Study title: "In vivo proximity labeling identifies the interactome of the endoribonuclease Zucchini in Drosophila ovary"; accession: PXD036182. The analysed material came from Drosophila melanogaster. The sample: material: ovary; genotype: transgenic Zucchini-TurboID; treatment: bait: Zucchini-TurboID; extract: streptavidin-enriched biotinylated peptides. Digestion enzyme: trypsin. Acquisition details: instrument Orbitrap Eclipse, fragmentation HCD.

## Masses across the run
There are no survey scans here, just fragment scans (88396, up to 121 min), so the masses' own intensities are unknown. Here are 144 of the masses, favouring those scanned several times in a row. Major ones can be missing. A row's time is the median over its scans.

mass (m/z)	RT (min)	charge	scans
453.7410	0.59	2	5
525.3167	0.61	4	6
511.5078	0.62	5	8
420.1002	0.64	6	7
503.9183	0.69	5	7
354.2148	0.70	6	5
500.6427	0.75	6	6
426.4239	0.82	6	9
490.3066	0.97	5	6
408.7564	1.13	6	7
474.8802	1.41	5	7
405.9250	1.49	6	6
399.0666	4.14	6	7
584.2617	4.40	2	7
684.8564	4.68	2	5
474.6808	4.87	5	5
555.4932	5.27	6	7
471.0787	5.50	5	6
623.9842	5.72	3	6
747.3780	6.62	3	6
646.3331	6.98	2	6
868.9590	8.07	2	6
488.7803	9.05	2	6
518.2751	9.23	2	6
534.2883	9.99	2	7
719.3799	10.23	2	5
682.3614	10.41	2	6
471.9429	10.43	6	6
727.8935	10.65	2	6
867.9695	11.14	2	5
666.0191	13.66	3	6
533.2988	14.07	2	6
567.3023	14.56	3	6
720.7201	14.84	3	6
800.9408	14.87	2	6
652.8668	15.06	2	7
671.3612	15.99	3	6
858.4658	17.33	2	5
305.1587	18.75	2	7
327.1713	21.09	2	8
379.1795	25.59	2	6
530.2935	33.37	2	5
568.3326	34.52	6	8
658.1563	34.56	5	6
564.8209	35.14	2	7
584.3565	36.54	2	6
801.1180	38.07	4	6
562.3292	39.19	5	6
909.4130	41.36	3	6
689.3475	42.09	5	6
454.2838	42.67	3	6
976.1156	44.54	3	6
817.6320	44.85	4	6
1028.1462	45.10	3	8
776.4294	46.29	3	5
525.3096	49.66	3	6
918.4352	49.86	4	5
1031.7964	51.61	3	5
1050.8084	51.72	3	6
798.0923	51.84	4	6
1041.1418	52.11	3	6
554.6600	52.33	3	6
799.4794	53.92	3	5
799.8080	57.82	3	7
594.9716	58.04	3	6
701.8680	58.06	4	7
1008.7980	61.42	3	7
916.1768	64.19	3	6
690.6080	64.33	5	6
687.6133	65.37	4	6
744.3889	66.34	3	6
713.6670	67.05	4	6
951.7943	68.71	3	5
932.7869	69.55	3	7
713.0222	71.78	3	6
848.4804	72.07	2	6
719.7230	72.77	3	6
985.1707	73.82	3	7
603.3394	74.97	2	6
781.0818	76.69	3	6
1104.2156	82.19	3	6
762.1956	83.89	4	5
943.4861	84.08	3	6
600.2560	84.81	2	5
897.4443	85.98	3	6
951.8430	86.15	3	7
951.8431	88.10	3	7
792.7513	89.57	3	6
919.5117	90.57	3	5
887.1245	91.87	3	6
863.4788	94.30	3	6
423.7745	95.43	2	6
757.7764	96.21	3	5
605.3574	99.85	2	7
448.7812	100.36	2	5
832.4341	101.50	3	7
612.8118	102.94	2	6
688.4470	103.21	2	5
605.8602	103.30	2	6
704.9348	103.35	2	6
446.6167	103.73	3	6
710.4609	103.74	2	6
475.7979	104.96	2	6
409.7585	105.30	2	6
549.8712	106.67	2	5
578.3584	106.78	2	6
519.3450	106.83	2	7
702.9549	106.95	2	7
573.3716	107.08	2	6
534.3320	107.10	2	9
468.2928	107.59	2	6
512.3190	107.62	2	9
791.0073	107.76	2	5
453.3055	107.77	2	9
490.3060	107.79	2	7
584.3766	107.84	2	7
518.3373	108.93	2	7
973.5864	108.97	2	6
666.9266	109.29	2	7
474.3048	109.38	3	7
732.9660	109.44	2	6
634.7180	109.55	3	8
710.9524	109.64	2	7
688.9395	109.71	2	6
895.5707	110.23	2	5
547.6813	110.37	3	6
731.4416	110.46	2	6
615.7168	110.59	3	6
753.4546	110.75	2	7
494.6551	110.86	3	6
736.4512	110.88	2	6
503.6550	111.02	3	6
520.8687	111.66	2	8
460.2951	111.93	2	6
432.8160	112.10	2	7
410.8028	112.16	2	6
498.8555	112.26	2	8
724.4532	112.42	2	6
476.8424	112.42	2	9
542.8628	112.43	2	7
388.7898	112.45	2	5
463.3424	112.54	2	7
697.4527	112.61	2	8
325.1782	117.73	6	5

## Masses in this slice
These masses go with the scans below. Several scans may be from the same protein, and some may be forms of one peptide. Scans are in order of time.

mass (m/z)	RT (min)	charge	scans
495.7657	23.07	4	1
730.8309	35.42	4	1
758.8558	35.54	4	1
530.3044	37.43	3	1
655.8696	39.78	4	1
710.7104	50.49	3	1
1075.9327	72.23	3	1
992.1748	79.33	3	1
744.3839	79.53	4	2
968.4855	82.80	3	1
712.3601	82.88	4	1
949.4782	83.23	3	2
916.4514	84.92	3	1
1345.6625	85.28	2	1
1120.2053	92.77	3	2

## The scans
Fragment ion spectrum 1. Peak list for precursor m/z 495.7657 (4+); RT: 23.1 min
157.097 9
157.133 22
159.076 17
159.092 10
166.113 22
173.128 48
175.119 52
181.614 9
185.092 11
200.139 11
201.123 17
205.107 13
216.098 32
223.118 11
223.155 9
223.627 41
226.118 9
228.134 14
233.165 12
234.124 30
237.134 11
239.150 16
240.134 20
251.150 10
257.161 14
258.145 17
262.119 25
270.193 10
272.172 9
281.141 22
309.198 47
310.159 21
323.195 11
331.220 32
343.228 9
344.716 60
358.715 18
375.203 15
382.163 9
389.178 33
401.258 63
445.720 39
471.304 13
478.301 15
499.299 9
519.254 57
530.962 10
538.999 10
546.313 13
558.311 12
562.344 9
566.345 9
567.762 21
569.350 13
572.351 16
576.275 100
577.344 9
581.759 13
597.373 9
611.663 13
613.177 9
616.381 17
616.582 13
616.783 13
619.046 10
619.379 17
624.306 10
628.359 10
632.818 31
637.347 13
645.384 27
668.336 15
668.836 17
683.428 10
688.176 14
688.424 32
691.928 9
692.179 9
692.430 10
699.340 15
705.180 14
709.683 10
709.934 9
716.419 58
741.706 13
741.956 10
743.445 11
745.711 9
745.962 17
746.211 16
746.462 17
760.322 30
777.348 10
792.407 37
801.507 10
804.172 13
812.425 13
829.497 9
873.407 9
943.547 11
First choice: FGRKGVAINFITDDDRR
Chance of being right: 0.99
Source protein: Eukaryotic initiation factor 4A (eIF4A, Q02748)
Interpreted peaks: y2^2+ (166.113), y1 (175.119), y3^2+ (223.627), internal GVA (228.134), y4^2+ (281.141), b6^2+ (323.195), y2 (331.220), b7^2+ (358.715), internal INF (375.203), y6^2+ (389.178), y7^2+ (445.720), y8^2+ (519.254), b5 (546.313), y9-17^2+ (567.762), y9^2+ (576.275), y16^3+ (611.663), y10-17^2+ (624.306), b6-17 (628.359), y10^2+ (632.818), b6 (645.384), y11^2+ (668.336), y11^2+ isotope (668.836), a7 (688.424), b7 (716.419), y6-17 (760.322), y6 (777.348), a8 (801.507), b8 (829.497), y7-17 (873.407), b9 (943.547)

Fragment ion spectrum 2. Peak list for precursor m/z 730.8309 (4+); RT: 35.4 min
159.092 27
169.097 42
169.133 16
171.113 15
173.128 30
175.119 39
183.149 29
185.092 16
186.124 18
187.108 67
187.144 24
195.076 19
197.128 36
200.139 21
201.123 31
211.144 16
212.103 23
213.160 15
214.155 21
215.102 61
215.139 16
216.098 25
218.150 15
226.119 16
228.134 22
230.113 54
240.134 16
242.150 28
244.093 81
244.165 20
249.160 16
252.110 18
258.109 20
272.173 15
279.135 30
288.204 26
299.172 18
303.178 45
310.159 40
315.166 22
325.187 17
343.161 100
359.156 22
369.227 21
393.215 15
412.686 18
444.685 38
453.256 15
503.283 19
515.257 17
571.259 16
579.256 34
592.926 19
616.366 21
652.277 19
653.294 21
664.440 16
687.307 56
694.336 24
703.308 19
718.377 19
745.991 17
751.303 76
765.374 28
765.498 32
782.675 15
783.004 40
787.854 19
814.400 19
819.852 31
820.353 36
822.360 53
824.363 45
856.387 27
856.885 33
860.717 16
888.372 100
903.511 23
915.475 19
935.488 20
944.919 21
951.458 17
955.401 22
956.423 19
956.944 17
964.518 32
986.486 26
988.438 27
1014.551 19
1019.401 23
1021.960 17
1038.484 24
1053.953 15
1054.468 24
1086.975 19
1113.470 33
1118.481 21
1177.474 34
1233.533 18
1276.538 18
First choice: VDQLTQEMSIHNFTVSAMHGDM(+15.99)EQR
Chance of being right: 0.99
Source protein: Eukaryotic initiation factor 4A (eIF4A, Q02748)
Interpreted peaks: y1 (175.119), a2 (187.108), b2 (215.102), y2 (303.178), a3 (315.166), b3 (343.161), internal TQE (359.156), y7-64^2+ (412.686), y7^2+ (444.685), y4-64 (515.257), y4 (579.256), y6-64 (687.307), y19^3+ (745.991), y6 (751.303), y14-64^2+ (787.854), b7 (814.400), y14^2+ (819.852), y14^2+ isotope (820.353), y21^3+ (822.360), y7-64 (824.363), y16^2+ (944.919), b17^2+ (951.458), y8-64 (955.401), y17^2+ (988.438), y8 (1019.401), y18-64^2+ (1021.960), y18^2+ (1053.953), y10-64 (1113.470), y19^2+ (1118.481), y10 (1177.474), y11 (1276.538)

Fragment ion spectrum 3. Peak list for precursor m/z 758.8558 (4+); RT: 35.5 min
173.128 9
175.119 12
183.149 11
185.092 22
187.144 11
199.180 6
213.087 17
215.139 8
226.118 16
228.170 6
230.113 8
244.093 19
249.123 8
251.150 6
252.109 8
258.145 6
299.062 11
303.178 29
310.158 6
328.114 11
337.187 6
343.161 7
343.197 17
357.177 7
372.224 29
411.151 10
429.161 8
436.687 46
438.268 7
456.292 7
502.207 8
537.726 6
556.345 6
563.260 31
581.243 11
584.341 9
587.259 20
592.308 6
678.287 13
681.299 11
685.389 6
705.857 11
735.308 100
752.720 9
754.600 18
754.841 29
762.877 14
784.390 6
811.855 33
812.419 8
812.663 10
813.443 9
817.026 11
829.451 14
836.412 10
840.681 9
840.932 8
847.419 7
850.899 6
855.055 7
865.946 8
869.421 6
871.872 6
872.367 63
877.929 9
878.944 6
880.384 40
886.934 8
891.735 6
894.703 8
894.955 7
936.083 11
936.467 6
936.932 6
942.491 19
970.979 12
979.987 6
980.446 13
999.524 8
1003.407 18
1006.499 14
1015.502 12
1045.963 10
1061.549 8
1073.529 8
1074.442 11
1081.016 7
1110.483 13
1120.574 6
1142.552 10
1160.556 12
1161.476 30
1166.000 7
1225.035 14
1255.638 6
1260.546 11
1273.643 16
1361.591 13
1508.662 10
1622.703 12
First choice: KVDQLTQEMSIHNFTVSAMHGDMEQR
Chance of being right: 0.99
Source protein: Eukaryotic initiation factor 4A (eIF4A, Q02748)
Interpreted peaks: y1 (175.119), internal LT-28 (187.144), internal LT (215.139), b2 (228.170), internal TQ (230.113), internal DQ (244.093), internal FT (249.123), internal IH (251.150), internal HN (252.109), internal VSA (258.145), y2 (303.178), internal VDQ (343.161), b3 (343.197), internal DQL (357.177), y7^2+ (436.687), y8^2+ (502.207), y9^2+ (537.726), a5 (556.345), y4 (563.260), y10^2+ (581.243), b5 (584.341), y15^3+ (587.259), y5 (678.287), y12^2+ (681.299), b6 (685.389), b12^2+ (705.857), y6 (735.308), prec-17^4+ (754.600), y13^2+ (754.841), b13^2+ (762.877), y14^2+ (811.855), b7 (813.443), y21^3+ (817.026), b14^2+ (836.412), y15-17^2+ (871.872), y7 (872.367), b15-18^2+ (877.929), y15^2+ (880.384), b15^2+ (886.934), b16^2+ (936.467), y16^2+ (936.932), b8 (942.491), b17-18^2+ (970.979), b17^2+ (979.987), y17^2+ (980.446), y8 (1003.407), b18-18^2+ (1006.499), b18^2+ (1015.502), y18^2+ (1045.963), b9 (1073.529), y9 (1074.442), b19^2+ (1081.016), y19^2+ (1110.483), b10-18 (1142.552), b10 (1160.556), y10 (1161.476), y20-17^2+ (1166.000), y21^2+ (1225.035), b11-18 (1255.638), y11 (1260.546), b11 (1273.643), y12 (1361.591), y13 (1508.662), y14 (1622.703)

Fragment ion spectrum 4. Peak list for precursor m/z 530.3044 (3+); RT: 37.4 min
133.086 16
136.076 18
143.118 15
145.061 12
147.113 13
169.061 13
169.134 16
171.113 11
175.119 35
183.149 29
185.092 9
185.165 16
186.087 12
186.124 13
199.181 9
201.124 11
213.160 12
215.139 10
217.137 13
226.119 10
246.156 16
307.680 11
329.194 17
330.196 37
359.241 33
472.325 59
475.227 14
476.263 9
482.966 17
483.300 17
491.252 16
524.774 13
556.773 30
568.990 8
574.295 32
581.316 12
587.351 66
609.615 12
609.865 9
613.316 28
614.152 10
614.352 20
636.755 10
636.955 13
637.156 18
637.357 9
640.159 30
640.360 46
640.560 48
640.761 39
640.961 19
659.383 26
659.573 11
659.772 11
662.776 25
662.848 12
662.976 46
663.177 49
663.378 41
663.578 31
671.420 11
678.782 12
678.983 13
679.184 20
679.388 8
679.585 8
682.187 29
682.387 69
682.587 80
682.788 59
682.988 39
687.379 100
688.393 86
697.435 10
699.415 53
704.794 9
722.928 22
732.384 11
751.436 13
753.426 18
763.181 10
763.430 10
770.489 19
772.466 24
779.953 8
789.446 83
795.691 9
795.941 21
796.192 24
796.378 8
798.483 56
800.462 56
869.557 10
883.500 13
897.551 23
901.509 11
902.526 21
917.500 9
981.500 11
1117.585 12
First choice: SGSSRVLITTDLLAR
Chance of being right: 0.99
Source protein: Eukaryotic initiation factor 4A (eIF4A, Q02748)
Interpreted peaks: b2 (145.061), y1 (175.119), y2 (246.156), y3 (359.241), y4 (472.325), b5 (475.227), b6 (574.295), y5 (587.351), a7 (659.383), b13-18^2+ (663.378), b7 (687.379), y6 (688.393), y13^2+ (722.928), y14^2+ (751.436), a8 (772.466), y7 (789.446), b8 (800.462), b9-18 (883.500), b9 (901.509), y8 (902.526), b11 (1117.585)
Further peaks fit a co-eluting peptide: TSLRGLAVVLMGKNTM(+15.99)MRK, 4+, precursor 531.30. Ions: y1 (147.113), b7 (699.415), y6 (796.378), b8 (798.483), b9 (897.551), y8 (981.500)

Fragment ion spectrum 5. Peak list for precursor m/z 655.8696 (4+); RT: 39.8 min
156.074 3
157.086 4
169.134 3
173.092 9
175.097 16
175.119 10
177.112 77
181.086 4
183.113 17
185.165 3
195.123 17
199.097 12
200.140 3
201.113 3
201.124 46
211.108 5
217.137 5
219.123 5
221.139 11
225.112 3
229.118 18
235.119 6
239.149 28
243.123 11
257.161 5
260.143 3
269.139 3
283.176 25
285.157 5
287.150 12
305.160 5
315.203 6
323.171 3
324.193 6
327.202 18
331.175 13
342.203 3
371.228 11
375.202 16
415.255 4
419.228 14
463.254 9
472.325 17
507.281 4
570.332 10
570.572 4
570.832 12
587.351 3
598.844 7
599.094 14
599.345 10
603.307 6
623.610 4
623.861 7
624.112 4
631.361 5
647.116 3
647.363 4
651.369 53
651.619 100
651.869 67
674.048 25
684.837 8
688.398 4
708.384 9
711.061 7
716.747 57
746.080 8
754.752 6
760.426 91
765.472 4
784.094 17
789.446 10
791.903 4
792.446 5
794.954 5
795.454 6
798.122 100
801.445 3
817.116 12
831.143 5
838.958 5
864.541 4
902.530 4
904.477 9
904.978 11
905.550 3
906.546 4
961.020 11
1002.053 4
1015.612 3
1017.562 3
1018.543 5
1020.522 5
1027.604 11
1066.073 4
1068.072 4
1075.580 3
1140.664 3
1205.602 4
Against scan 4, the neutral mass is about 1031.56 Da heavier. Recurring here: that scan's y1, y4, y5, y6, y7 and y8.
First choice: EVIMKQFRSGSSRVLITTDLLAR
Chance of being right: 0.99
Source protein: Eukaryotic initiation factor 4A (eIF4A, Q02748)
Interpreted peaks: y1 (175.119), a2 (201.124), b2-18 (211.108), b2 (229.118), internal KQ (257.161), internal MK (260.143), b3-18 (324.193), internal SSR (331.175), b3 (342.203), y4 (472.325), y20^4+ (570.572), y5 (587.351), y21^4+ (598.844), y21^4+ isotope (599.094), y21^4+ 2nd isotope (599.345), y22^4+ (623.610), y22^4+ isotope (623.861), y22^4+ 2nd isotope (624.112), y17^3+ (631.361), prec-18^4+ (651.369), prec-17^4+ (651.619), prec-17^4+ isotope (651.869), y18^3+ (674.048), y6 (688.398), y19^3+ (716.747), b20^3+ (754.752), y20^3+ (760.426), y7 (789.446), b21^3+ (792.446), y15^2+ (794.954), y15^2+ isotope (795.454), y21^3+ (798.122), y22^3+ (831.143), y8 (902.530), y18-17^2+ (1002.053), y9 (1015.612), b18^2+ (1017.562), b19-18^2+ (1066.073)

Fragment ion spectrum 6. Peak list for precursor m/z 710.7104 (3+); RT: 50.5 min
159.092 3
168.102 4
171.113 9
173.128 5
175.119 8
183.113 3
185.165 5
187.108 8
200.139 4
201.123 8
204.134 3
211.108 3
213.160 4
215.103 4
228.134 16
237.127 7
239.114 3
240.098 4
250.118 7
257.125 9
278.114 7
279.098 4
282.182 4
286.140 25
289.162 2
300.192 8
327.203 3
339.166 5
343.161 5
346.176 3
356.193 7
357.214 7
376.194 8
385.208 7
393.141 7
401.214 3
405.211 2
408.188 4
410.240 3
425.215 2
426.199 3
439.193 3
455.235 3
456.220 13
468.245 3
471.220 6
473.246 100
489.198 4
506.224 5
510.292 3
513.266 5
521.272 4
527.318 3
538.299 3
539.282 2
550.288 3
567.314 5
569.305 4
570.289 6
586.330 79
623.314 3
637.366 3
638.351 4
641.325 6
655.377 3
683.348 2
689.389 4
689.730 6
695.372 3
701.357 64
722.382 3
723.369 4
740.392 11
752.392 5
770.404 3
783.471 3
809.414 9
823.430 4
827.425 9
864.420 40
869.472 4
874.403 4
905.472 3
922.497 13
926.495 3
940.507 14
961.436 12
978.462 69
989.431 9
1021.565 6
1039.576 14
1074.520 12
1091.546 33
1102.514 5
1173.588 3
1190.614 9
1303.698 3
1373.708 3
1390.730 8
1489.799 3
First choice: GIDVQQVSLVINYDLPSNR
Chance of being right: 0.99
Source protein: Eukaryotic initiation factor 4A (eIF4A, Q02748)
Interpreted peaks: b2 (171.113), internal SL-28 (173.128), y1 (175.119), internal SL-18 (183.113), internal LV-28 (185.165), internal VS (187.108), internal VQ-28 (200.139), internal SL (201.123), internal LV (213.160), internal DV (215.103), internal VQ (228.134), y4^2+ (237.127), internal NY-28 (250.118), internal QQ (257.125), internal NY (278.114), internal YD (279.098), internal VSL-18 (282.182), b3 (286.140), y2 (289.162), internal VSL (300.192), internal VIN (327.203), internal DVQ (343.161), internal VQQ (356.193), a4 (357.214), y3 (376.194), b4 (385.208), internal NYD (393.141), y4-18 (455.235), y4-17 (456.220), internal DVQQ (471.220), y4 (473.246), internal INYD (506.224), b5 (513.266), y5-17 (569.305), y5 (586.330), b6-18 (623.314), b6 (641.325), y6-18 (683.348), y6 (701.357), b7-18 (722.382), b7-17 (723.369), b7 (740.392), b8-18 (809.414), b8 (827.425), y7 (864.420), b9-18 (922.497), b9 (940.507), y8-17 (961.436), y8 (978.462), b10-18 (1021.565), b10 (1039.576), y9-17 (1074.520), y9 (1091.546), y10-17 (1173.588), y10 (1190.614), y11 (1303.698), y12-17 (1373.708), y12 (1390.730), y13 (1489.799)

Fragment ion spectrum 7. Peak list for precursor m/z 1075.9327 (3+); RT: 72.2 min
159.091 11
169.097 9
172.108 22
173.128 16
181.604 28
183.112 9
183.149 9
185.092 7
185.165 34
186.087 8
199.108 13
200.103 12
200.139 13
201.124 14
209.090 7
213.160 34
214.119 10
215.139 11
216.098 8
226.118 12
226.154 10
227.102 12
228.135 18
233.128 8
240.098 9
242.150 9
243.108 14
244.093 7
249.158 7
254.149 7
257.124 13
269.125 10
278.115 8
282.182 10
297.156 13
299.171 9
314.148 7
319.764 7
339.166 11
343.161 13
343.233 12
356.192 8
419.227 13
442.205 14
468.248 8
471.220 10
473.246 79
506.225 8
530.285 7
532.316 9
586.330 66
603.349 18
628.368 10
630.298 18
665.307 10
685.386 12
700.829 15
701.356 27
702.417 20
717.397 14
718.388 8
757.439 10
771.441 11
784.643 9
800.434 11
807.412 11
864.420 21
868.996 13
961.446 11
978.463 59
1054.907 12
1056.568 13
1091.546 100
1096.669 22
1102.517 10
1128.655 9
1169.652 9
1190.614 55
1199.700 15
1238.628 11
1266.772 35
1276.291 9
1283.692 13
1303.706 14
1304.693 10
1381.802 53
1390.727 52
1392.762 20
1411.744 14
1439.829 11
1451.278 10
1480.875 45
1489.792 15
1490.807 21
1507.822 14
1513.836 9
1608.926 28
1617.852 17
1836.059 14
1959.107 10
Against scan 6, the neutral mass is about 1095.67 Da heavier. The peaks in common include that scan's y6, y7, y8, y9, y10, y11, y12 and y13. Shifted by that mass: scan 6's b2 to 1266.772 (b12 here), b3 to 1381.802 (b13 here), b4 to 1480.875 (b14 here), b5 to 1608.926 (b15 here), b7 to 1836.059 (b17 here).
First choice: VLITTDLLARGIDVQQVSLVINYDLPSNR
Chance of being right: 0.99
Source protein: Eukaryotic initiation factor 4A (eIF4A, Q02748)
Interpreted peaks: internal SL-28 (173.128), internal SL-18 (183.112), internal PS (185.092), a2 (185.165), internal VQ-28 (200.139), internal SL (201.124), b2 (213.160), internal IT (215.139), internal VQ (228.135), internal QQ (257.124), internal NY (278.115), internal DVQ (343.161), internal VQQ (356.192), internal DVQQ (471.220), y4 (473.246), internal INYD (506.225), y5 (586.330), y6 (701.356), y14-18^2+ (800.434), y7 (864.420), b16^2+ (868.996), y8 (978.463), y9 (1091.546), b10 (1096.669), y10 (1190.614), b12 (1266.772), y23-17^2+ (1283.692), y11 (1303.706), b13 (1381.802), y12 (1390.727), b14 (1480.875), y13 (1489.792), y13 isotope (1490.807), b15 (1608.926), y14 (1617.852), b17 (1836.059)

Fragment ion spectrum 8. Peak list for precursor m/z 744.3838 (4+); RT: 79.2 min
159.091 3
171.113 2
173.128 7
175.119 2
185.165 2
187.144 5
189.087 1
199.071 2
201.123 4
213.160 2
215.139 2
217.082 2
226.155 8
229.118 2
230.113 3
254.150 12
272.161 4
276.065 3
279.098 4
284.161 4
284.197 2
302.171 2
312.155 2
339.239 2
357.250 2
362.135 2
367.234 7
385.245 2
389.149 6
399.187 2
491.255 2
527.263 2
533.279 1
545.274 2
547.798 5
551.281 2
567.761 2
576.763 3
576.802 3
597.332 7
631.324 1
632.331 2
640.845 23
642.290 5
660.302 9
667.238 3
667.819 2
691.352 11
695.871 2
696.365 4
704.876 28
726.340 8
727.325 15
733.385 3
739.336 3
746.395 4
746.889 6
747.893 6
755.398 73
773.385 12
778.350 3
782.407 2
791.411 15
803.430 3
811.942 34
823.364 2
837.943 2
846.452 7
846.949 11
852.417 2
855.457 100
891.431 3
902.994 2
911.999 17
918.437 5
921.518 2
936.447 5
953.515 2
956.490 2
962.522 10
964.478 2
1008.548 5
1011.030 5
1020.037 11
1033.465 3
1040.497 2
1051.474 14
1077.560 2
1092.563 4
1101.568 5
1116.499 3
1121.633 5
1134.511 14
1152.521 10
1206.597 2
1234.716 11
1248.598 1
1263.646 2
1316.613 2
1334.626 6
First choice: LGTLC(+57.02)DLYDTLSITQSVIFC(+57.02)NTRRK
Chance of being right: 0.99
Source protein: Eukaryotic initiation factor 4A (eIF4A, Q02748)
Interpreted peaks: b2 (171.113), internal LS-28 (173.128), internal VI-28 (185.165), internal TL-28 (187.144), internal DT-28 (189.087), internal DT-18 (199.071), internal LS (201.123), internal VI (213.160), internal TL (215.139), internal DT (217.082), internal DL (229.118), internal TQ (230.113), b3-18 (254.150), b3 (272.161), internal C(+57.02)D (276.065), internal YD (279.098), internal TLS-18 (284.161), internal TLS (302.171), a4 (357.250), b4-18 (367.234), b4 (385.245), internal LC(+57.02)D (389.149), y7^2+ (491.255), b5-18 (527.263), b5 (545.274), y8^2+ (547.798), y9^2+ (597.332), y10-17^2+ (632.331), y10^2+ (640.845), b6-18 (642.290), b6 (660.302), y11-18^2+ (695.871), y11-17^2+ (696.365), y11^2+ (704.876), y12-18^2+ (746.395), y12-17^2+ (746.889), y12^2+ (755.398), b7 (773.385), y13-17^2+ (803.430), y13^2+ (811.942), y14-18^2+ (846.452), y14-17^2+ (846.949), y14^2+ (855.457), y15-18^2+ (902.994), y15^2+ (911.999), b8-18 (918.437), b8 (936.447), y16-18^2+ (953.515), y16^2+ (962.522), y7-17 (964.478), y17-18^2+ (1011.030), y17^2+ (1020.037), b9-18 (1033.465), b9 (1051.474), y8-17 (1077.560), y18-18^2+ (1092.563), y18^2+ (1101.568), b10-18 (1134.511), b10 (1152.521), b12-18 (1334.626)

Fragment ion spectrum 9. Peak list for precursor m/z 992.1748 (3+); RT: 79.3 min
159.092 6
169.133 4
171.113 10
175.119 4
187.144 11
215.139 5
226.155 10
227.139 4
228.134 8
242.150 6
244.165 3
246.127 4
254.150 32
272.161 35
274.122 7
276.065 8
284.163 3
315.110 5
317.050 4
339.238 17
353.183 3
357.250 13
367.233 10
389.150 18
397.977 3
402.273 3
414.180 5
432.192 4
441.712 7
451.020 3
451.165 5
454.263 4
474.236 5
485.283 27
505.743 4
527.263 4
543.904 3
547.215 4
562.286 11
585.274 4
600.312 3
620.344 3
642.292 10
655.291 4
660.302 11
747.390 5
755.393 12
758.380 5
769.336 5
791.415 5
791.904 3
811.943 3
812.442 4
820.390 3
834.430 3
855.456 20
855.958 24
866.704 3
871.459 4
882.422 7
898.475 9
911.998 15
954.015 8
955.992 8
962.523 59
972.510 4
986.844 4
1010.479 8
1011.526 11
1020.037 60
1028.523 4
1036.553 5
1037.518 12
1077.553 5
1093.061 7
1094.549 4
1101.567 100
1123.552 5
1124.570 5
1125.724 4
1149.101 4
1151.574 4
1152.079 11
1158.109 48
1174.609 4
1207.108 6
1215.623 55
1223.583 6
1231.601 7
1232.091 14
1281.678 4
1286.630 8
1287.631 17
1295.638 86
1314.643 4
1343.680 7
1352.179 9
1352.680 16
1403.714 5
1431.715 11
Same neutral mass as scan 8, at another charge and at about the same time. Shared peaks include that scan's b6, y12^2+, y13^2+, y14^2+, y15^2+, y16^2+, y17^2+ and y18^2+.
First choice: LGTLC(+57.02)DLYDTLSITQSVIFC(+57.02)NTRRK
Chance of being right: 0.99
Source protein: Eukaryotic initiation factor 4A (eIF4A, Q02748)
Interpreted peaks: b2 (171.113), internal TL-28 (187.144), internal TL (215.139), a3 (244.165), internal LC(+57.02)-28 (246.127), b3-18 (254.150), b3 (272.161), internal LC(+57.02) (274.122), internal C(+57.02)D (276.065), b4-18 (367.233), internal LC(+57.02)D (389.150), internal GTLC(+57.02) (432.192), b5-18 (527.263), b6-18 (642.292), b6 (660.302), y12^2+ (755.393), y13^2+ (811.943), y13^2+ isotope (812.442), y6 (834.430), y14^2+ (855.456), y14^2+ isotope (855.958), y15^2+ (911.998), y16-17^2+ (954.015), y16^2+ (962.523), y17-17^2+ (1011.526), y17^2+ (1020.037), y8-17 (1077.553), y18-17^2+ (1093.061), y18^2+ (1101.567), y19-18^2+ (1149.101), y19^2+ (1158.109), y20-17^2+ (1207.108), y20^2+ (1215.623), y21-18^2+ (1286.630), y21^2+ (1295.638), y22^2+ (1352.179), y22^2+ isotope (1352.680)

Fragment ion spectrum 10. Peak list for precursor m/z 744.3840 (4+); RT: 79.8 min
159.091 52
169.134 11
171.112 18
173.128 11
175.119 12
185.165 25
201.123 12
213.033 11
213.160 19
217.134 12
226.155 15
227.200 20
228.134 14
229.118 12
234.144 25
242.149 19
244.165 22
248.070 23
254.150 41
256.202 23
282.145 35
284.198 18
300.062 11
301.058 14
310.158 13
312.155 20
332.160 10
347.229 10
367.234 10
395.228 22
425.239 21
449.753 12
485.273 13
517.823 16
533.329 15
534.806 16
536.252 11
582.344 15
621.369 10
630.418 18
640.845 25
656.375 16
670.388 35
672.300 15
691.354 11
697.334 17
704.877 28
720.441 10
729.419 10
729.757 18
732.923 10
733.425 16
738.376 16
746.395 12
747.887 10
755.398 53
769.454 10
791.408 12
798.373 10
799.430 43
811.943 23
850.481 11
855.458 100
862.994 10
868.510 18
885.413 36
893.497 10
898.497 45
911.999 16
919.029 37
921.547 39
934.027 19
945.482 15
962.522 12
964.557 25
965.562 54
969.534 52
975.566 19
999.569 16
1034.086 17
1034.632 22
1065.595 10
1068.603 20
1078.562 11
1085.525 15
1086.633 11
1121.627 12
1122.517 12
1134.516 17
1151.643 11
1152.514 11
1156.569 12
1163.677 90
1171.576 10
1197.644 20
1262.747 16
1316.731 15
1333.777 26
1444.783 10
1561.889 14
Same precursor as scan 8. Shared peaks include scan 8's b10, y10^2+, y11^2+, y12^2+, y13^2+, y14^2+, y15^2+ and y16^2+.
First choice: LGTLC(+57.02)DLYDTLSITQSVIFC(+57.02)NTRRK
Chance of being right: 0.90
Source protein: Eukaryotic initiation factor 4A (eIF4A, Q02748)
Interpreted peaks: b2 (171.112), a3 (244.165), b3-18 (254.150), b4-18 (367.234), y10^2+ (640.845), y11^2+ (704.877), y12-18^2+ (746.395), y12^2+ (755.398), y13^2+ (811.943), y14^2+ (855.458), y15^2+ (911.999), y16^2+ (962.522), b10-18 (1134.516), b10 (1152.514)

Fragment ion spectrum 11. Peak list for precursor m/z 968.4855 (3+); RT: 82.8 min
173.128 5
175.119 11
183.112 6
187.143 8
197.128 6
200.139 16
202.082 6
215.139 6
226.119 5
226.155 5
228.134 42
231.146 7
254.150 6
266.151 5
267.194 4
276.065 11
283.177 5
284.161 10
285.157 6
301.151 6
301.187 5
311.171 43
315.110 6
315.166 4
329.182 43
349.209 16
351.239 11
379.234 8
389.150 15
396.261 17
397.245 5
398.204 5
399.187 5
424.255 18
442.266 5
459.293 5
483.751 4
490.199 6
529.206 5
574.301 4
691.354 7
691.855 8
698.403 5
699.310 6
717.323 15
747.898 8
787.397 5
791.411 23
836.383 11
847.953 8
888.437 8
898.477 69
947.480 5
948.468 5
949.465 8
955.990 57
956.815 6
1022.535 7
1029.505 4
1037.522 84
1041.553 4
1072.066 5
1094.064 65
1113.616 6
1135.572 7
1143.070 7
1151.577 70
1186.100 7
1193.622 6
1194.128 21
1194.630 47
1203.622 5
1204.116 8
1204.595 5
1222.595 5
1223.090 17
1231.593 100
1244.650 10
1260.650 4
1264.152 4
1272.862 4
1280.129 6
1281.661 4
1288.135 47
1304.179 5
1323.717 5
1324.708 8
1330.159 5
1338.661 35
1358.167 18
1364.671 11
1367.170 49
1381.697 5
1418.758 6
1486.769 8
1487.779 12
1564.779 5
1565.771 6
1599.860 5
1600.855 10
First choice: (+57.02)-LGTLC(+57.02)DLYDTLSITQSVIFC(+57.02)NTRR
Chance of being right: 0.85
Source protein: Eukaryotic initiation factor 4A (eIF4A, Q02748)
Interpreted peaks: y1 (175.119), internal TL-28 (187.143), internal TL-18 (197.128), a2 (200.139), internal TL (215.139), b2 (228.134), internal C(+57.02)D (276.065), a3 (301.187), b3-18 (311.171), internal QSV (315.166), b3 (329.182), internal LC(+57.02)D (389.150), b4-18 (424.255), b4 (442.266), y7^2+ (483.751), internal TLC(+57.02)D (490.199), y11^2+ (691.354), y11^2+ isotope (691.855), b6-18 (699.310), b6 (717.323), y12^2+ (747.898), y13^2+ (791.411), y6-17 (836.383), y14^2+ (847.953), y15^2+ (898.477), y16-17^2+ (947.480), y7-17 (949.465), y16^2+ (955.990), y17^2+ (1037.522), y18^2+ (1094.064), y9-17 (1135.572), y19-17^2+ (1143.070), y19^2+ (1151.577), y20-18^2+ (1222.595), y20-17^2+ (1223.090), y20^2+ (1231.593), y21^2+ (1288.135), y22^2+ (1338.661), y23-18^2+ (1358.167), y11-17 (1364.671), y23^2+ (1367.170), y11 (1381.697), y13-17 (1564.779), y13-17 isotope (1565.771)

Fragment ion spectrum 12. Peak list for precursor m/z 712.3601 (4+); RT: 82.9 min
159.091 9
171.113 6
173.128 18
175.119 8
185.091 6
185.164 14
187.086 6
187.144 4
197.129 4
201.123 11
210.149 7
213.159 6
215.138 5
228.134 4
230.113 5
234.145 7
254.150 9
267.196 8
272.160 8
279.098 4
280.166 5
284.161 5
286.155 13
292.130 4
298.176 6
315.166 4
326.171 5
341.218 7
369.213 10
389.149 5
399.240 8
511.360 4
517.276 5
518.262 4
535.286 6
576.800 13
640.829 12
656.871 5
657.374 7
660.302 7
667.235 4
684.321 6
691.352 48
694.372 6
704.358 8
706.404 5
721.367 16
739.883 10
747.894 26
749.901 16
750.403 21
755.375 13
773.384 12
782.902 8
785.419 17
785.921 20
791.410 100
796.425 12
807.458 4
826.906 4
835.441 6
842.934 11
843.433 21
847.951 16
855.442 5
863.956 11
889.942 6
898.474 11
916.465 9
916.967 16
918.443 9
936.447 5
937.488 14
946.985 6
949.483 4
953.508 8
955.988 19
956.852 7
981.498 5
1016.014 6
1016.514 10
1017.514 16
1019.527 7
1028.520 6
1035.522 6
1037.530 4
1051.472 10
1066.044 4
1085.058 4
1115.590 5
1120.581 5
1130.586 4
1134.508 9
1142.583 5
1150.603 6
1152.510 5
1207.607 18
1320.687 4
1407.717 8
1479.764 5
Compared with scan 11, the neutral mass is about 57.02 Da lighter. Shared peaks include scan 11's y1, y11^2+, y12^2+, y13^2+, y14^2+, y15^2+, y16^2+ and y17^2+. Moved by the same mass: that scan's b2 to 171.113, b3 to 272.160, b6 to 660.302.
First choice: LGTLC(+57.02)DLYDTLSITQSVIFC(+57.02)NTRR
Chance of being right: 0.99
Source protein: Eukaryotic initiation factor 4A (eIF4A, Q02748)
Interpreted peaks: b2 (171.113), y1 (175.119), b3-18 (254.150), b3 (272.160), internal QSV (315.166), internal LC(+57.02)D (389.149), y9^2+ (576.800), y10^2+ (640.829), b6 (660.302), y11^2+ (691.352), y12^2+ (747.894), b7-18 (755.375), b7 (773.384), y13-17^2+ (782.902), y13^2+ (791.410), y14^2+ (847.951), y15^2+ (898.474), b8-18 (918.443), b8 (936.447), y16-18^2+ (946.985), y16^2+ (955.988), y17-18^2+ (1028.520), y17^2+ (1037.530), b9 (1051.472), y18-18^2+ (1085.058), b10-18 (1134.508)

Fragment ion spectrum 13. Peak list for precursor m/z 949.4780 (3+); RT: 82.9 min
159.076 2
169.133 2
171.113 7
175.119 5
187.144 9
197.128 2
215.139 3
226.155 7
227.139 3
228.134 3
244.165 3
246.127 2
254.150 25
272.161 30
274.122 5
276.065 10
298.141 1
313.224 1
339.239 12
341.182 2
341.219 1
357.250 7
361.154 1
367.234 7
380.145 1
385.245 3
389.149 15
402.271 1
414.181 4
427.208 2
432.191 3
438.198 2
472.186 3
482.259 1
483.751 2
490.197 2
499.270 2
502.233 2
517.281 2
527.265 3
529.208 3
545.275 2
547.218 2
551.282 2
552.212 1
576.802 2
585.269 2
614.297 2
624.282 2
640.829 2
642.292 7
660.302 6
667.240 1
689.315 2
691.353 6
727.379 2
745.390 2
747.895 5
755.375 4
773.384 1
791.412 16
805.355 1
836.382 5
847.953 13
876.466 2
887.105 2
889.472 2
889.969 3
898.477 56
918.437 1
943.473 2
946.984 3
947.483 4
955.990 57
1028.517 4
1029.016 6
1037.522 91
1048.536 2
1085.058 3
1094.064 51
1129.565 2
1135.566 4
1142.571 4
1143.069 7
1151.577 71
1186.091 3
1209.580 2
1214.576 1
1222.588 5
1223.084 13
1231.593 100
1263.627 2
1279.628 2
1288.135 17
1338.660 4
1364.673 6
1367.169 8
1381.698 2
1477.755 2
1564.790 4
The same neutral mass as scan 12, at another charge and at about the same time. Recurring here: that scan's y10^2+, y11^2+, y12^2+, y13^2+, y14^2+, y15^2+, y16^2+ and y17^2+.
First choice: LGTLC(+57.02)DLYDTLSITQSVIFC(+57.02)NTRR
Chance of being right: 0.99
Source protein: Eukaryotic initiation factor 4A (eIF4A, Q02748)
Interpreted peaks: internal GT (159.076), b2 (171.113), y1 (175.119), internal TL-28 (187.144), internal TL-18 (197.128), internal TL (215.139), a3 (244.165), internal LC(+57.02)-28 (246.127), b3-18 (254.150), b3 (272.161), internal LC(+57.02) (274.122), internal C(+57.02)D (276.065), a4 (357.250), b4-18 (367.234), internal YDT (380.145), b4 (385.245), internal LC(+57.02)D (389.149), y6^2+ (427.208), internal GTLC(+57.02) (432.191), y7^2+ (483.751), internal TLC(+57.02)D (490.197), internal LC(+57.02)DL (502.233), a5 (517.281), b5-18 (527.265), b5 (545.275), internal C(+57.02)DLY (552.212), y9^2+ (576.802), y10^2+ (640.829), b6-18 (642.292), b6 (660.302), y5-17 (689.315), y11^2+ (691.353), a7 (745.390), y12^2+ (747.895), b7-18 (755.375), b7 (773.384), y13^2+ (791.412), y6-17 (836.382), y14^2+ (847.953), y15-18^2+ (889.472), y15-17^2+ (889.969), y15^2+ (898.477), b8-18 (918.437), prec-18^3+ (943.473), y16-18^2+ (946.984), y16-17^2+ (947.483), y16^2+ (955.990), y17-18^2+ (1028.517), y17-17^2+ (1029.016), y17^2+ (1037.522), y8-17 (1048.536), y18-18^2+ (1085.058), y18^2+ (1094.064), y9-17 (1135.566), y19-18^2+ (1142.571), y19-17^2+ (1143.069), y19^2+ (1151.577), y20-18^2+ (1222.588), y20-17^2+ (1223.084), y20^2+ (1231.593), y10-17 (1263.627), y21-17^2+ (1279.628), y21^2+ (1288.135), y22^2+ (1338.660), y11-17 (1364.673), y23^2+ (1367.169), y11 (1381.698), y12-17 (1477.755), y13-17 (1564.790)

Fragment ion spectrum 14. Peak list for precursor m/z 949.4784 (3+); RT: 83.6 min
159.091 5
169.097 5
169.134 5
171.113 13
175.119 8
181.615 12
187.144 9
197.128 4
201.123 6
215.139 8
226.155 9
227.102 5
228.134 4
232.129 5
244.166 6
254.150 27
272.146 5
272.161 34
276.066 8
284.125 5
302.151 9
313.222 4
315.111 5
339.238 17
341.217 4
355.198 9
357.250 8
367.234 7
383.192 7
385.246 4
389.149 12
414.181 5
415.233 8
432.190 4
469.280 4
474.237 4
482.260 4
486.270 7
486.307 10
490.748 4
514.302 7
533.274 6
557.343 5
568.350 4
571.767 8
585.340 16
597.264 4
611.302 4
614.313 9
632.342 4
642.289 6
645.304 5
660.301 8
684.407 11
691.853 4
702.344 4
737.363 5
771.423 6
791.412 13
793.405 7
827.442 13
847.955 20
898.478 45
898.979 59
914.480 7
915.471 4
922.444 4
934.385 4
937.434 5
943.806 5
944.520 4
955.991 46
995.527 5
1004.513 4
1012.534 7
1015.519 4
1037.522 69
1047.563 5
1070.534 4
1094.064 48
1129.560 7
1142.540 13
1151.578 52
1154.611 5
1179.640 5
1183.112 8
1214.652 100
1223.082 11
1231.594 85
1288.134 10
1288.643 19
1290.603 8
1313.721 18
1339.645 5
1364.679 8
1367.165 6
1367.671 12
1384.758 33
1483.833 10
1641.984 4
The same precursor as scan 13. The peaks in common include scan 13's y15^2+, y16^2+, y17^2+, y18^2+, y19^2+, y20^2+, y21^2+ and y23^2+.
First choice: LGTLC(+57.02)DLYDTLSITQSVIFC(+57.02)NTRR
Chance of being right: 0.99
Source protein: Eukaryotic initiation factor 4A (eIF4A, Q02748)
Interpreted peaks: b2 (171.113), y1 (175.119), internal TL-28 (187.144), internal TL-18 (197.128), internal LS (201.123), internal TL (215.139), a3 (244.166), b3-18 (254.150), b3 (272.161), internal C(+57.02)D (276.066), a4 (357.250), b4-18 (367.234), b4 (385.246), internal LC(+57.02)D (389.149), internal GTLC(+57.02) (432.190), b6-18 (642.289), b6 (660.301), y13^2+ (791.412), y14^2+ (847.955), y15^2+ (898.478), y15^2+ isotope (898.979), prec-17^3+ (943.806), y16^2+ (955.991), y17^2+ (1037.522), y18^2+ (1094.064), y19^2+ (1151.578), y20-17^2+ (1223.082), y20^2+ (1231.594), y21^2+ (1288.134), y21^2+ isotope (1288.643), y11-17 (1364.679), y23^2+ (1367.165), y23^2+ isotope (1367.671)

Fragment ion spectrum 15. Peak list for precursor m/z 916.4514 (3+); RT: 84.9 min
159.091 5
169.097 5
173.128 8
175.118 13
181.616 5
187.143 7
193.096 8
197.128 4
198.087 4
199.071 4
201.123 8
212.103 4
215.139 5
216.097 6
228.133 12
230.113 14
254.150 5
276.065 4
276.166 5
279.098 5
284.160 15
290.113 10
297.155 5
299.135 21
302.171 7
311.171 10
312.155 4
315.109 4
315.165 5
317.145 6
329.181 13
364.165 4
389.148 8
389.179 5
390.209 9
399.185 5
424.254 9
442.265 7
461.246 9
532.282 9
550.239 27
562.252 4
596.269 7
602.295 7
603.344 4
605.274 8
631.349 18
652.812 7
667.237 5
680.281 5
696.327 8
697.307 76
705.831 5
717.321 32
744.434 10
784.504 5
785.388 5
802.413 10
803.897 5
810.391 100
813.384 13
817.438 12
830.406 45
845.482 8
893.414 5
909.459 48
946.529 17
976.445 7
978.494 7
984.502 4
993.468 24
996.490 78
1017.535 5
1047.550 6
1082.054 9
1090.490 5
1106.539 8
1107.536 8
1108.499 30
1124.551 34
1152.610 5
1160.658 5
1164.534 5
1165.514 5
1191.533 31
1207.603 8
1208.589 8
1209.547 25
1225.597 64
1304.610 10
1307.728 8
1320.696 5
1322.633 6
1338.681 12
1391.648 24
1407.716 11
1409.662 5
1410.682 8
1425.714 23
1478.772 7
First choice: (+57.02)-LGTLC(+57.02)DLYDTLSITQSVIFC(+57.02)NTR
Chance of being right: 0.35
Source protein: Eukaryotic initiation factor 4A (eIF4A, Q02748), if the peptide is right
Interpreted peaks: internal LS-28 (173.128), y1 (175.118), internal TL-28 (187.143), internal TL-18 (197.128), internal QS-18 (198.087), internal LS (201.123), internal TQ-18 (212.103), internal TL (215.139), internal QS (216.097), b2 (228.133), internal TQ (230.113), internal C(+57.02)D (276.065), y2 (276.166), internal YD (279.098), internal TLS-18 (284.160), internal QSV-18 (297.155), internal TQS-18 (299.135), internal TLS (302.171), b3-18 (311.171), internal QSV (315.165), internal TQS (317.145), b3 (329.181), internal LC(+57.02)D (389.148), y3 (390.209), b4-18 (424.254), b4 (442.265), y4 (550.239), b5 (602.295), y5-17 (680.281), y5 (697.307), b6 (717.321), a7 (802.413), y6 (810.391), b7 (830.406), y7 (909.459), b8 (993.468), y8 (996.490), b9-18 (1090.490), y9-18 (1106.539), y9-18 isotope (1107.536), b9 (1108.499), y9 (1124.551), b10-18 (1191.533), b10 (1209.547), y10 (1225.597), b11-18 (1304.610), b11 (1322.633), y11 (1338.681), b12-18 (1391.648), b12 (1409.662), y12 (1425.714)

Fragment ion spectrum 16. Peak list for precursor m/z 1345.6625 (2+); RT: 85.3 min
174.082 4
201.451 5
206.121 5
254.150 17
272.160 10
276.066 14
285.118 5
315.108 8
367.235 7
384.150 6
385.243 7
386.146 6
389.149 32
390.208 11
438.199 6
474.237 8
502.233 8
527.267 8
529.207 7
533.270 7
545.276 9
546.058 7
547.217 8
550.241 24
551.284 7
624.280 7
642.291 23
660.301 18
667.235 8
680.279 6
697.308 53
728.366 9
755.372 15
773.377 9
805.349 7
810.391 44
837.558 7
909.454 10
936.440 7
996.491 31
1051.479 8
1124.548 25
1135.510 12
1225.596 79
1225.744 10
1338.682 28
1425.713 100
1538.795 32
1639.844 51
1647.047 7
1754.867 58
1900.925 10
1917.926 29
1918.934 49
Compared with scan 12, the neutral mass is about 156.10 Da lighter. The peaks in common include scan 12's b3, b6, b7, b8 and b9.
First choice: LGTLC(+57.02)DLYDTLSITQSVIFC(+57.02)NTR
Chance of being right: 0.99
Source protein: Eukaryotic initiation factor 4A (eIF4A, Q02748)
Interpreted peaks: b3-18 (254.150), b3 (272.160), internal C(+57.02)D (276.066), b4-18 (367.235), b4 (385.243), internal LC(+57.02)D (389.149), y3 (390.208), internal LC(+57.02)DL (502.233), b5-18 (527.267), b5 (545.276), y4 (550.241), b6-18 (642.291), b6 (660.301), y5-17 (680.279), y5 (697.308), b7-18 (755.372), b7 (773.377), y6 (810.391), y7 (909.454), b8 (936.440), y8 (996.491), b9 (1051.479), y9 (1124.548), y10 (1225.596), y11 (1338.682), y12 (1425.713), y13 (1538.795), y14 (1639.844), y15 (1754.867), y16 (1917.926), y16 isotope (1918.934)

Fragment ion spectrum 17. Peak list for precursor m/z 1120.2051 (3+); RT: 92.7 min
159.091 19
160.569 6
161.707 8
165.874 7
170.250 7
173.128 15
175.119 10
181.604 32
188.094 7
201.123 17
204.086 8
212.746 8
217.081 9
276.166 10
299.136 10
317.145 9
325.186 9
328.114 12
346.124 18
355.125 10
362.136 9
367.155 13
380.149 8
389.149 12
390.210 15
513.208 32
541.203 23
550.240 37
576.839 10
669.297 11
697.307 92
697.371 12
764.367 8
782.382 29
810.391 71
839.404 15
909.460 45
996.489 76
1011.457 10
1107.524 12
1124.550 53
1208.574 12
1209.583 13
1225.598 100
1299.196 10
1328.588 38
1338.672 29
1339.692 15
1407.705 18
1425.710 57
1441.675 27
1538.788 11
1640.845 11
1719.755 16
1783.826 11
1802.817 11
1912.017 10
Compared with scan 16, the neutral mass is about 668.28 Da heavier. Shared peaks include that scan's y6, y7, y8, y9, y10, y11, y12 and y13. Shifted by that mass: scan 16's b6 to 1328.588 (b11 here), b7 to 1441.675 (b12 here), b9 to 1719.755 (b14 here).
First choice: (-17.03)-QENWKLGTLC(+57.02)DLYDTLSITQSVIFC(+57.02)NTR
Chance of being right: 0.99
Source protein: Eukaryotic initiation factor 4A (eIF4A, Q02748)
Interpreted peaks: imm(W) (159.091), internal LS-28 (173.128), y1 (175.119), internal LS (201.123), internal DT (217.081), y2 (276.166), internal TQS-18 (299.136), internal TQS (317.145), b3 (355.125), internal LC(+57.02)D (389.149), y3 (390.210), a4 (513.208), b4 (541.203), y4 (550.240), b5 (669.297), y5 (697.307), b6-18 (764.367), b6 (782.382), y6 (810.391), b7 (839.404), y7 (909.460), y8 (996.489), y9-17 (1107.524), y9 (1124.550), y10-17 (1208.574), y10-17 isotope (1209.583), y10 (1225.598), b11 (1328.588), y11 (1338.672), y12-18 (1407.705), y12 (1425.710), b12 (1441.675), y13 (1538.788), b14 (1719.755), b15-18 (1802.817)

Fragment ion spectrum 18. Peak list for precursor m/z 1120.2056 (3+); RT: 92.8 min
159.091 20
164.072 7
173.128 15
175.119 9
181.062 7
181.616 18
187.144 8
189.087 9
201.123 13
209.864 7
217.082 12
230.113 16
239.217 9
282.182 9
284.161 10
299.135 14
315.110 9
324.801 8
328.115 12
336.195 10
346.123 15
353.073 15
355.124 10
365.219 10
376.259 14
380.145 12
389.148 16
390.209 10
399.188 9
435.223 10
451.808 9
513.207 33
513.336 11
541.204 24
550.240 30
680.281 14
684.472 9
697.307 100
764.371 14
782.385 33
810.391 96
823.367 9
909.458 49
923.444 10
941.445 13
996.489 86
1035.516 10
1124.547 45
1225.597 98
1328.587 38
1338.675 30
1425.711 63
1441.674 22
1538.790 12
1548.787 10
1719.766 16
Same precursor as scan 17 and at about the same time. Shared peaks include that scan's y6, y7, y8, y9, y10, y11, y12 and y13.
First choice: (-17.03)-QENWKLGTLC(+57.02)DLYDTLSITQSVIFC(+57.02)NTR
Chance of being right: 0.99
Source protein: Eukaryotic initiation factor 4A (eIF4A, Q02748)
Interpreted peaks: imm(W) (159.091), internal LS-28 (173.128), y1 (175.119), internal DT-28 (189.087), internal LS (201.123), internal DT (217.082), internal TQ (230.113), b3 (355.124), internal YDT (380.145), internal LC(+57.02)D (389.148), y3 (390.209), a4 (513.207), b4 (541.204), y4 (550.240), y5-17 (680.281), y5 (697.307), b6-18 (764.371), b6 (782.385), y6 (810.391), y7 (909.458), y8 (996.489), b9-18 (1035.516), y9 (1124.547), y10 (1225.597), b11 (1328.587), y11 (1338.675), y12 (1425.711), b12 (1441.674), y13 (1538.790), b14 (1719.766)

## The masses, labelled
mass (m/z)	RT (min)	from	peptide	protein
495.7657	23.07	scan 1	FGRKGVAINFITDDDRR	eIF4A
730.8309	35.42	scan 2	VDQLTQEMSIHNFTVSAMHGDM(+15.99)EQR	eIF4A
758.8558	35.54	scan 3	KVDQLTQEMSIHNFTVSAMHGDMEQR	eIF4A
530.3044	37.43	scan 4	SGSSRVLITTDLLAR	eIF4A
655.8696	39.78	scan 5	EVIMKQFRSGSSRVLITTDLLAR	eIF4A
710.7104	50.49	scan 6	GIDVQQVSLVINYDLPSNR	eIF4A
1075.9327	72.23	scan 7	VLITTDLLARGIDVQQVSLVINYDLPSNR	eIF4A
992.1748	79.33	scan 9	LGTLC(+57.02)DLYDTLSITQSVIFC(+57.02)NTRRK	eIF4A
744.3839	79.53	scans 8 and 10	LGTLC(+57.02)DLYDTLSITQSVIFC(+57.02)NTRRK	eIF4A
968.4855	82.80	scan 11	(+57.02)-LGTLC(+57.02)DLYDTLSITQSVIFC(+57.02)NTRR	eIF4A
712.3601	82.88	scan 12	LGTLC(+57.02)DLYDTLSITQSVIFC(+57.02)NTRR	eIF4A
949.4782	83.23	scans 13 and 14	LGTLC(+57.02)DLYDTLSITQSVIFC(+57.02)NTRR	eIF4A
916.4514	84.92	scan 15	(+57.02)-LGTLC(+57.02)DLYDTLSITQSVIFC(+57.02)NTR (only a guess)	eIF4A, if the peptide is right
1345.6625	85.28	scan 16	LGTLC(+57.02)DLYDTLSITQSVIFC(+57.02)NTR	eIF4A
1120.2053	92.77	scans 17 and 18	(-17.03)-QENWKLGTLC(+57.02)DLYDTLSITQSVIFC(+57.02)NTR	eIF4A

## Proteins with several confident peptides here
- Scans 1, 2, 3, 4, 5, 6, 7, 8, 9, 10, 11, 12, 13, 14, 16, 17 and 18: 11 peptides of Eukaryotic initiation factor 4A (eIF4A, Q02748). These scans cover residues 252-306, 309-350 and 363-379 of its 403 residues. Scan 15 may belong here too.